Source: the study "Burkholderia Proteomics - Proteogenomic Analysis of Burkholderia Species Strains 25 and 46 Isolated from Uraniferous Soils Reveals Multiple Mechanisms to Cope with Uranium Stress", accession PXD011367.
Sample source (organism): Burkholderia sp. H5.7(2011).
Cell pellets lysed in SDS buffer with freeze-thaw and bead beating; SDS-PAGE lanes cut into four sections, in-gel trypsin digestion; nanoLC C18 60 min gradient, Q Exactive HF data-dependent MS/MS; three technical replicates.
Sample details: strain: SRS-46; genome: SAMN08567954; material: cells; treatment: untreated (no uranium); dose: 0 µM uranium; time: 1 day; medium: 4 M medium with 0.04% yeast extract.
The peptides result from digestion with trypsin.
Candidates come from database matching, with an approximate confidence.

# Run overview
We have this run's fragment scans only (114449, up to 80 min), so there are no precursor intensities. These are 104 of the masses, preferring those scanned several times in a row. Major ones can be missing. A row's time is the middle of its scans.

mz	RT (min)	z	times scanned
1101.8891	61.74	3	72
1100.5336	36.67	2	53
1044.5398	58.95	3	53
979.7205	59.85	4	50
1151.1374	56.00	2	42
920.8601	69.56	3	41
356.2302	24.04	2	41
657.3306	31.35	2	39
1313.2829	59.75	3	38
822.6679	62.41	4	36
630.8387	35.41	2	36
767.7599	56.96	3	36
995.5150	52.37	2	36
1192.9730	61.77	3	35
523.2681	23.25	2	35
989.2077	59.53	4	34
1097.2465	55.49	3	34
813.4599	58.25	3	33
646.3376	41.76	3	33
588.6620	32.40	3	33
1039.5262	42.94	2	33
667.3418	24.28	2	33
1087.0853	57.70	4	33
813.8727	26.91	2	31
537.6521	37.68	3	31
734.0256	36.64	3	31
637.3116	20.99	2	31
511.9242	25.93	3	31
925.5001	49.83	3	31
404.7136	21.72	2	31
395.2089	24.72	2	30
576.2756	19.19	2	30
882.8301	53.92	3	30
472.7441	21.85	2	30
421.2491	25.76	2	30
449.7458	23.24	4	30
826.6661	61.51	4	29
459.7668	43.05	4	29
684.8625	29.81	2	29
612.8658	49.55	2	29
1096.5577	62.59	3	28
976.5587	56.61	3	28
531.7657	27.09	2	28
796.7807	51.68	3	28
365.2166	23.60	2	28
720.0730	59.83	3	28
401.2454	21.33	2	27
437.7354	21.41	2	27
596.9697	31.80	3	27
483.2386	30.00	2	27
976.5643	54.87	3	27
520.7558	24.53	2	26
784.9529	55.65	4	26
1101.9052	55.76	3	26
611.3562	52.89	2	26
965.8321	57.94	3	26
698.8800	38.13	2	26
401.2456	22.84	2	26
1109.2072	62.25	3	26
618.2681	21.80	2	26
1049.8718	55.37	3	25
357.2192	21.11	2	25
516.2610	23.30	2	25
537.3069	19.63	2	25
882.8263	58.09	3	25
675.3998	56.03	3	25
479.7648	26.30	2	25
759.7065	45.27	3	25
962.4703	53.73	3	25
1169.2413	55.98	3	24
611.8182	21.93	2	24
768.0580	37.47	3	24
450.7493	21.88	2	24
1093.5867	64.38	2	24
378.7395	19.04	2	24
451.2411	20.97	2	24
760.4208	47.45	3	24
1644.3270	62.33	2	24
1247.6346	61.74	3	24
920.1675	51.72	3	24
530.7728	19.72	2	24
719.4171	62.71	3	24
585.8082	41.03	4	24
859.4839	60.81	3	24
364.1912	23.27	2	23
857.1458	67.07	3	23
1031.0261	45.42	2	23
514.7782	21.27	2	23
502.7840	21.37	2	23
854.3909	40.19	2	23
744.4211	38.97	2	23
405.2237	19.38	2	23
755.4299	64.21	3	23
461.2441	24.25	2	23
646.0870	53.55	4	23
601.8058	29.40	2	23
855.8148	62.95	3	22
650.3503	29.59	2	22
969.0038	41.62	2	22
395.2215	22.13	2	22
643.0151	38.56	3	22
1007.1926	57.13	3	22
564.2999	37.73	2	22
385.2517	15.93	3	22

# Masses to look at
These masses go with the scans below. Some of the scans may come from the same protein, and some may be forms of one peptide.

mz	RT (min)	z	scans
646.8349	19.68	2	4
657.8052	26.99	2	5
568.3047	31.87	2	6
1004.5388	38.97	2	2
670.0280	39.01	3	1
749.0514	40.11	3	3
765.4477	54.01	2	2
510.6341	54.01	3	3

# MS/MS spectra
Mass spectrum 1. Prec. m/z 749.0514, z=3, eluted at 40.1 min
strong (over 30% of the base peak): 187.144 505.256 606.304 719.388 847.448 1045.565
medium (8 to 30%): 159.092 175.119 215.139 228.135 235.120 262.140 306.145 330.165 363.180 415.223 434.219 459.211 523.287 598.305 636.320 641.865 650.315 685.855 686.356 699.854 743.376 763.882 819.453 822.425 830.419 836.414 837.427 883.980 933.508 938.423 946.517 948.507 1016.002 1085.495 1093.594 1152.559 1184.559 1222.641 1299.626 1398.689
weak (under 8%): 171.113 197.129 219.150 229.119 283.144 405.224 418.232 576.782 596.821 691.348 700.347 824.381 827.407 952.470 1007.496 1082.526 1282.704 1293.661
Candidates:
#1 TIDELHDKAEFVQITAAGMR (confidence 0.99)
Fragment assignments:
606.304 y6
187.144 a2
847.448 y8
719.388 y7
505.256 y5
743.376 prec-NH3 3+
215.139 b2
434.219 y4
946.517 y9
837.427 y15 2+
1016.002 y18 2+
830.419 y8-NH3
175.119 y1
650.315 b11 2+
1152.559 b10
415.223 y8-H2O 2+
1093.594 y10
363.180 y3
763.882 b13 2+
1398.689 b12
1222.641 y11
330.165 b3
459.211 b4
1299.626 b11
228.135 int. VQ
699.854 b12 2+
824.381 b7
576.782 b10 2+
952.470 b8
197.129 b2-H2O
229.119 int. ID
1293.661 y12
691.348 b6-H2O
1007.496 y18-NH3 2+

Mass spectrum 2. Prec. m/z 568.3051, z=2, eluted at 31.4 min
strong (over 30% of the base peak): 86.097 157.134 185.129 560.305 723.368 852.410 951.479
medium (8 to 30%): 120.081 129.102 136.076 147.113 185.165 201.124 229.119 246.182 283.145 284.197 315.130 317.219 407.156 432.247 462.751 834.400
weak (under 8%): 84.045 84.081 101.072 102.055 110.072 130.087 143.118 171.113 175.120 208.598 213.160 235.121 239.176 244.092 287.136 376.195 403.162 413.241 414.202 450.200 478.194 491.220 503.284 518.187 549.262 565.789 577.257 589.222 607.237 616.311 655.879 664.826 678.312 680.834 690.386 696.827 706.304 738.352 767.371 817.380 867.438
Candidates:
#1 ALVEYGADAVK (confidence 0.99)
Fragment assignments:
157.134 a2
185.129 b2
723.368 y7
86.097 imm. L/I
852.410 y8
560.305 y6
951.479 y9
229.119 int. VE
136.076 imm. Y
201.124 int. VE-CO
284.197 b3
317.219 y3
147.113 y1
185.165 int. LV-CO
834.400 y8-H2O
432.247 y4
129.102 y1-H2O
315.130 int. GADA
407.156 int. YGAD
246.182 y2
130.087 y1-NH3
84.081 imm. K-NH3
213.160 int. LV
503.284 y5
171.113 int. AV
413.241 b4
244.092 int. GAD
84.045 imm. E-H2O
143.118 int. AV-CO
102.055 imm. E

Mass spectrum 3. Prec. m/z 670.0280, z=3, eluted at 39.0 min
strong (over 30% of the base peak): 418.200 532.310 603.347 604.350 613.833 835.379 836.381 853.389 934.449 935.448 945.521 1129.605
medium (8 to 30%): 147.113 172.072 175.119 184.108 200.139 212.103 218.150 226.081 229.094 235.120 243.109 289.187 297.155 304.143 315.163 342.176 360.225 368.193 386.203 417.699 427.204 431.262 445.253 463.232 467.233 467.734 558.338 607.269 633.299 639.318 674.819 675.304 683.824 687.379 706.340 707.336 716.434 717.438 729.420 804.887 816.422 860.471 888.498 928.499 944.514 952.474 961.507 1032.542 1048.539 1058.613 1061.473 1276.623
Candidates:
#1 QNFPHVEVIGGNIATAAAAK (confidence 0.99)
Fragment assignments:
603.347 y7
532.310 y6
835.379 b7-NH3
934.449 b8-NH3
417.699 b7-H2O 2+
944.514 y11
229.094 int. GGN
360.225 y4
289.187 y3
218.150 y2
607.269 b5-NH3
147.113 y1
431.262 y5
463.232 int. PHVE
200.139 y2-H2O
243.109 b2
716.434 y8
467.233 b8-H2O 2+
342.176 int. IGGN
226.081 b2-NH3

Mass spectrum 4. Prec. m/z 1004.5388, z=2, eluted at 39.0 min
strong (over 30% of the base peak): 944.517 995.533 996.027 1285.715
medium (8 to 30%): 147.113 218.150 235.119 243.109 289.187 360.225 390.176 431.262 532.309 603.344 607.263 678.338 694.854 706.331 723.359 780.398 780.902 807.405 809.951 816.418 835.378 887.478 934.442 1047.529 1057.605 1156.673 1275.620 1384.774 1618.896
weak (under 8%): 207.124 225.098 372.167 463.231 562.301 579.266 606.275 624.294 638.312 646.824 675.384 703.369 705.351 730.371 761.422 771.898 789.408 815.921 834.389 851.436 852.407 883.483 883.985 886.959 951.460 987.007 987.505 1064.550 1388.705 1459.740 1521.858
Same neutral mass as scan 3, in a different charge state and at about the same time. Recurring here: that scan's y1, y2, y3, y4, y5, y6, y7 and y11.
Candidates:
#1 QNFPHVEVIGGNIATAAAAK (confidence 0.99)
Fragment assignments:
996.027 prec-NH3 2+
995.533 prec-H2O 2+
944.517 y11
1285.715 y14
1057.605 y12
809.951 y17 2+
607.263 b5-NH3
360.225 y4
289.187 y3
532.309 y6
1384.774 y15
218.150 y2
235.119 int. PH
1047.529 b9-NH3
1618.896 y17
1156.673 y13
243.109 b2
706.331 b6-NH3
934.442 b8-NH3
835.378 b7-NH3
694.854 b13-NH3 2+
431.262 y5
603.344 y7
390.176 b3
780.902 b15-NH3 2+
1275.620 b12-NH3
780.398 b15-H2O 2+
723.359 b6
147.113 y1
816.418 b16-NH3 2+
372.167 b3-H2O
646.824 b12 2+
463.231 int. PHVE
883.985 y18 2+ M+1
761.422 y16 2+
730.371 b14-NH3 2+
951.460 b8
624.294 b5
852.407 b7
562.301 int. PHVEV
638.312 b12-NH3 2+
815.921 b16-H2O 2+
1064.550 b9
675.384 int. PHVEVI
851.436 b17-H2O 2+
1388.705 b13-NH3
883.483 y18 2+
606.275 b5-H2O
225.098 b2-H2O
789.408 b15 2+
703.369 b13 2+
834.389 b7-H2O
1459.740 b14-NH3
886.959 b18-H2O 2+
207.124 int. PH-CO
705.351 b6-H2O

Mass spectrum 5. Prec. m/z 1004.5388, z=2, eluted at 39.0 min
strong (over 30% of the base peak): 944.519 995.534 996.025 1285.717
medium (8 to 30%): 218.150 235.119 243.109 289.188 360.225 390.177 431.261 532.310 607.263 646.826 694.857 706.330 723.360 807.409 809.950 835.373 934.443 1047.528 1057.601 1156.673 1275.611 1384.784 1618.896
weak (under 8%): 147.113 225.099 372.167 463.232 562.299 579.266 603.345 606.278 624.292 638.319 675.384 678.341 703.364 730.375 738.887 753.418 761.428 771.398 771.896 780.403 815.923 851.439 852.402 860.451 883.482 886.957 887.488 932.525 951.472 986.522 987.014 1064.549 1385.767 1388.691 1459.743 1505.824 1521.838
Same precursor as scan 4 and at about the same time. Shared peaks include scan 4's y12, y13, y14, y15, y16 2+, y17, y17 2+ and y18 2+.
Candidates:
#1 QNFPHVEVIGGNIATAAAAK (confidence 0.99)
Fragment assignments:
996.025 prec-NH3 2+
995.534 prec-H2O 2+
1285.717 y14
944.519 y11
809.950 y17 2+
1057.601 y12
1384.784 y15
1618.896 y17
1156.673 y13
289.188 y3
607.263 b5-NH3
1047.528 b9-NH3
706.330 b6-NH3
835.373 b7-NH3
360.225 y4
218.150 y2
934.443 b8-NH3
235.119 int. PH
431.261 y5
243.109 b2
532.310 y6
1275.611 b12-NH3
646.826 b12 2+
390.177 b3
723.360 b6
694.857 b13-NH3 2+
147.113 y1
372.167 b3-H2O
603.345 y7
887.488 y10
780.403 b15-H2O 2+
883.482 y18 2+
761.428 y16 2+
730.375 b14-NH3 2+
815.923 b16-H2O 2+
851.439 b17-H2O 2+
951.472 b8
1521.838 y16
562.299 int. PHVEV
852.402 b7
624.292 b5
675.384 int. PHVEVI
1388.691 b13-NH3
1459.743 b14-NH3
463.232 int. PHVE
1064.549 b9
225.099 b2-H2O
638.319 b12-NH3 2+
703.364 b13 2+
860.451 b17 2+
738.887 b14 2+
606.278 b5-H2O
886.957 b18-H2O 2+

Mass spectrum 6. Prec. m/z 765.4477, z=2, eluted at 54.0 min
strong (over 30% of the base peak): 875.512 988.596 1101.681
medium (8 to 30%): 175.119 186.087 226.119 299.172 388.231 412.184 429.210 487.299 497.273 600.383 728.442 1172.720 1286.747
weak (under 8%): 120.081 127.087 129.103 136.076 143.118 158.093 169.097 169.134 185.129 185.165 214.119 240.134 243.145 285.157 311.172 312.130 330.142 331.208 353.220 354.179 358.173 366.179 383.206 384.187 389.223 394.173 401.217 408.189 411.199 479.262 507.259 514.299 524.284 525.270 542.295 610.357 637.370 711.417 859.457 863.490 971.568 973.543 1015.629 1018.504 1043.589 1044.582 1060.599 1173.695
Candidates:
#1 GSVNAILFQLVGGVR (confidence 0.99)
Fragment assignments:
988.596 y9
875.512 y8
1101.681 y10
728.442 y7
388.231 y4
1172.720 y11
429.210 b5
600.383 y6
487.299 y5
226.119 b3-H2O
175.119 y1
299.172 int. NAI
412.184 b5-NH3
186.087 int. NA
214.119 int. VN
542.295 b6
411.199 b5-H2O
525.270 b6-NH3
285.157 int. VNA
524.284 b6-H2O
331.208 y3
358.173 b4
514.299 a6
158.093 y1-NH3
120.081 imm. F
971.568 y9-NH3
1043.589 b10
711.417 y7-NH3
401.217 a5
637.370 b7-H2O
185.129 int. AI

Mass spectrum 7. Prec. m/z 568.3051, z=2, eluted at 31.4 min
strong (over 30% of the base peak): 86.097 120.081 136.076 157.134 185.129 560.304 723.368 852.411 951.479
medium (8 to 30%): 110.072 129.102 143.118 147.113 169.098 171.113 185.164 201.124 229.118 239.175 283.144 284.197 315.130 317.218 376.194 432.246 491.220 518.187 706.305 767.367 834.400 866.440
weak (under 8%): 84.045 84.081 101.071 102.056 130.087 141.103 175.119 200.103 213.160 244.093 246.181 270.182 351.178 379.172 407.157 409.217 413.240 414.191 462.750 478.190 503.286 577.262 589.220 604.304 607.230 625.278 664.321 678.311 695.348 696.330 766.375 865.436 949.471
The same precursor as scan 2 and at about the same time. Shared peaks include that scan's y2, y3, y4, y5, y6, y7, y8 and y9.
Candidates:
#1 ALVEYGADAVK (confidence 0.99)
Fragment assignments:
157.134 a2
185.129 b2
723.368 y7
86.097 imm. L/I
852.411 y8
951.479 y9
136.076 imm. Y
560.304 y6
229.118 int. VE
201.124 int. VE-CO
834.400 y8-H2O
284.197 b3
317.218 y3
129.102 y1-H2O
147.113 y1
185.164 int. LV-CO
143.118 int. AV-CO
171.113 int. AV
315.130 int. GADA
432.246 y4
407.157 int. YGAD
84.081 imm. K-NH3
246.181 y2
130.087 y1-NH3
503.286 y5
213.160 int. LV
102.056 imm. E
84.045 imm. E-H2O
413.240 b4
244.093 int. GAD
Probably mixed in: FYPSGHM[+15.9949]VYLDGGSR (3+), giving y1 175.119, y4 376.194, y5 491.220, y6 604.304, y7 767.367, y8 866.440

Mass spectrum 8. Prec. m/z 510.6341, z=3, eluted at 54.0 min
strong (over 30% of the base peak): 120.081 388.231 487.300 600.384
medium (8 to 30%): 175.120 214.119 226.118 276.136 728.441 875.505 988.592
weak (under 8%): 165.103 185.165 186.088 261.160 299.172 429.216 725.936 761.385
The same neutral mass as scan 6, at another charge and at about the same time. Shared peaks include that scan's b5, y1, y4, y5, y6, y7, y8 and y9.
Candidates:
#1 GSVNAILFQLVGGVR (confidence 0.99)
Fragment assignments:
388.231 y4
487.300 y5
600.384 y6
120.081 imm. F
728.441 y7
988.592 y9
175.120 y1
875.505 y8
276.136 int. FQ
226.118 b3-H2O
214.119 int. VN
261.160 int. LF
299.172 int. NAI
429.216 b5
186.088 int. NA

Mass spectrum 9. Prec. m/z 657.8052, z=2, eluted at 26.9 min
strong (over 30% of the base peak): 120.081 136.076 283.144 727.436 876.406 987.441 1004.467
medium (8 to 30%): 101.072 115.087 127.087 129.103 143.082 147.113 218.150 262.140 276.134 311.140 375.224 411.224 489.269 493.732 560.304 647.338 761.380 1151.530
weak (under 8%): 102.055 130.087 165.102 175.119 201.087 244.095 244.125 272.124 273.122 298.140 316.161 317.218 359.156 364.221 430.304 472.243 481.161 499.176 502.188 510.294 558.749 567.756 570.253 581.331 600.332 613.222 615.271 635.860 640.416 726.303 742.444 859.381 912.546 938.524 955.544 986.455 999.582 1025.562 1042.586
Candidates:
#1 YFQDNSANIDK (confidence 0.99)
Fragment assignments:
283.144 a2
136.076 imm. Y
120.081 imm. F
876.406 y8
987.441 y9-NH3
1004.467 y9
262.140 y2
129.103 y1-H2O
761.380 y7
101.072 imm. Q
147.113 y1
493.732 y9-H2O 2+
311.140 b2
489.269 y4
647.338 y6
560.304 y5
375.224 y3
276.134 int. FQ
1151.530 y10
986.455 y9-H2O
130.087 y1-NH3
244.095 int. QD
472.243 y4-NH3
859.381 y8-NH3
273.122 int. NSA
567.756 y10-NH3 2+

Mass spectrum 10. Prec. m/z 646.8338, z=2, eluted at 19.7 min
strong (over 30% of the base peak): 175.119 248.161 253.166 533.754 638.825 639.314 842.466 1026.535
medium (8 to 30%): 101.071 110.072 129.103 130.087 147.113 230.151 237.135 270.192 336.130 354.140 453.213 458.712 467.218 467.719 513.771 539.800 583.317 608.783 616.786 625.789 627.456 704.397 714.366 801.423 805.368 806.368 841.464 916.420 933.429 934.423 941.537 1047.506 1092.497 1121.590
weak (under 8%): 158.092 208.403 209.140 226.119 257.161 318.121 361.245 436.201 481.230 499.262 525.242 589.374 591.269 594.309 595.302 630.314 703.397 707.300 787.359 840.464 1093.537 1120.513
Candidates:
#1 ESHVHDVQITK (confidence 0.99)
Fragment assignments:
248.161 y2
354.140 b3
147.113 y1
110.072 imm. H
129.103 y1-H2O
336.130 b3-H2O
130.087 y1-NH3
453.213 b4
101.071 imm. Q
230.151 y2-H2O
840.464 y7
361.245 y3
703.397 y6

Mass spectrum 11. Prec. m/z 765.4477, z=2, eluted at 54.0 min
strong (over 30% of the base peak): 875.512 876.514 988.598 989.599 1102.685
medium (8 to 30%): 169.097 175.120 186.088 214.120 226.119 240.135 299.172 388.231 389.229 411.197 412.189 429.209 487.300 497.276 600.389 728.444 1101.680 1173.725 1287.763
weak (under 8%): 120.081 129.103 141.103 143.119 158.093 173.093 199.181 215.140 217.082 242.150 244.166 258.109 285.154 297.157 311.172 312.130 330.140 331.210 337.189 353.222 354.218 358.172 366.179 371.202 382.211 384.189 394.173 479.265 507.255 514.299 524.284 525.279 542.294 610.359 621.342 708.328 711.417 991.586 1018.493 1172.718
The same precursor as scan 6 and at about the same time. Shared peaks include that scan's y4, y5, y6, y7, y8, y9, y10 and y11.
Candidates:
#1 GSVNAILFQLVGGVR (confidence 0.99)
Fragment assignments:
988.598 y9
875.512 y8
388.231 y4
728.444 y7
1101.680 y10
175.120 y1
429.209 b5
226.119 b3-H2O
487.300 y5
299.172 int. NAI
600.389 y6
214.120 int. VGG
411.197 b5-H2O
285.154 int. VNA
524.284 b6-H2O
331.210 y3
1172.718 y11
158.093 y1-NH3
542.294 b6
358.172 b4
120.081 imm. F
514.299 a6
371.202 y4-NH3
711.417 y7-NH3

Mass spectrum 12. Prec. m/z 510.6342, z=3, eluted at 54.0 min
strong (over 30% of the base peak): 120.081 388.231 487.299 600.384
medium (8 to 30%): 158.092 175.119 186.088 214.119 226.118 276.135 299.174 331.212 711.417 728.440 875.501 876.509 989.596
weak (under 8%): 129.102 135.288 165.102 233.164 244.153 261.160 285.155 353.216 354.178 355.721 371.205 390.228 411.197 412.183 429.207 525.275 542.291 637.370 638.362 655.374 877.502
Same neutral mass as scan 6, in a different charge state and at about the same time. The peaks in common include that scan's b6, y1, y3, y4, y5, y6, y7 and y8.
Candidates:
#1 GSVNAILFQLVGGVR (confidence 0.99)
Fragment assignments:
388.231 y4
487.299 y5
120.081 imm. F
600.384 y6
175.119 y1
728.440 y7
299.174 int. NAI
875.501 y8
276.135 int. FQ
186.088 int. NA
226.118 b3-H2O
158.092 y1-NH3
711.417 y7-NH3
214.119 int. VN
331.212 y3
655.374 b7
371.205 y4-NH3
525.275 b6-NH3
542.291 b6
233.164 int. LF-CO
429.207 b5
412.183 b5-NH3
285.155 int. VNA
638.362 b7-NH3
244.153 y5 2+
637.370 b7-H2O
411.197 b5-H2O
261.160 int. LF

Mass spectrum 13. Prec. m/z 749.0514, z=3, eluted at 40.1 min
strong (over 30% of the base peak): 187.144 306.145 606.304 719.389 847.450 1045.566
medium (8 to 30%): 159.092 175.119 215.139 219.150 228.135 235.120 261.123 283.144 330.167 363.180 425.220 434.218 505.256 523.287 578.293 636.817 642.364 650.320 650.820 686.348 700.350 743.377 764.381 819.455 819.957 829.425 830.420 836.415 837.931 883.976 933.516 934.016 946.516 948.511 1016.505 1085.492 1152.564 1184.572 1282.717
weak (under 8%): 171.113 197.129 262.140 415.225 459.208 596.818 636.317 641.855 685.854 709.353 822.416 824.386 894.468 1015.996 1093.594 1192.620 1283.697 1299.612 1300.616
Same precursor as scan 1 and at about the same time. Shared peaks include scan 1's y4, y5, y6, y7, y8, y9, y10 and y18 2+.
Candidates:
#1 TIDELHDKAEFVQITAAGMR (confidence 0.99)
Fragment assignments:
187.144 a2
606.304 y6
847.450 y8
719.389 y7
505.256 y5
215.139 b2
743.377 prec-NH3 3+
946.516 y9
434.218 y4
175.119 y1
830.420 y8-NH3
330.167 b3
650.820 b11 2+ M+1
363.180 y3
1152.564 b10
228.135 int. VQ
829.425 y8-H2O
650.320 b11 2+
415.225 y8-H2O 2+
1093.594 y10
824.386 b7
709.353 b6
197.129 b2-H2O
1015.996 y18 2+
1300.616 b11 M+1
1299.612 b11
459.208 b4

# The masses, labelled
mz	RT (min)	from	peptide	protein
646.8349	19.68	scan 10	ESHVHDVQITK	guaB
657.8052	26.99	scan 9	YFQDNSANIDK	guaB
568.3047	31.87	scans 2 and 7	ALVEYGADAVK	guaB
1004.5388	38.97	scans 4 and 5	QNFPHVEVIGGNIATAAAAK	guaB
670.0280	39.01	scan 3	QNFPHVEVIGGNIATAAAAK	guaB
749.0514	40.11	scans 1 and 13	TIDELHDKAEFVQITAAGMR	guaB
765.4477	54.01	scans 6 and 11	GSVNAILFQLVGGVR	guaB
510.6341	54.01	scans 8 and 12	GSVNAILFQLVGGVR	guaB

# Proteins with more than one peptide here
- Scans 1, 2, 3, 4, 5, 6, 7, 8, 9, 10, 11, 12 and 13: 6 peptides of Inosine-5'-monophosphate dehydrogenase (guaB, A0A2S8IY31, Burkholderia cepacia). These scans cover residues 264-294, 400-410, 424-438 and 448-478 of its 486 residues.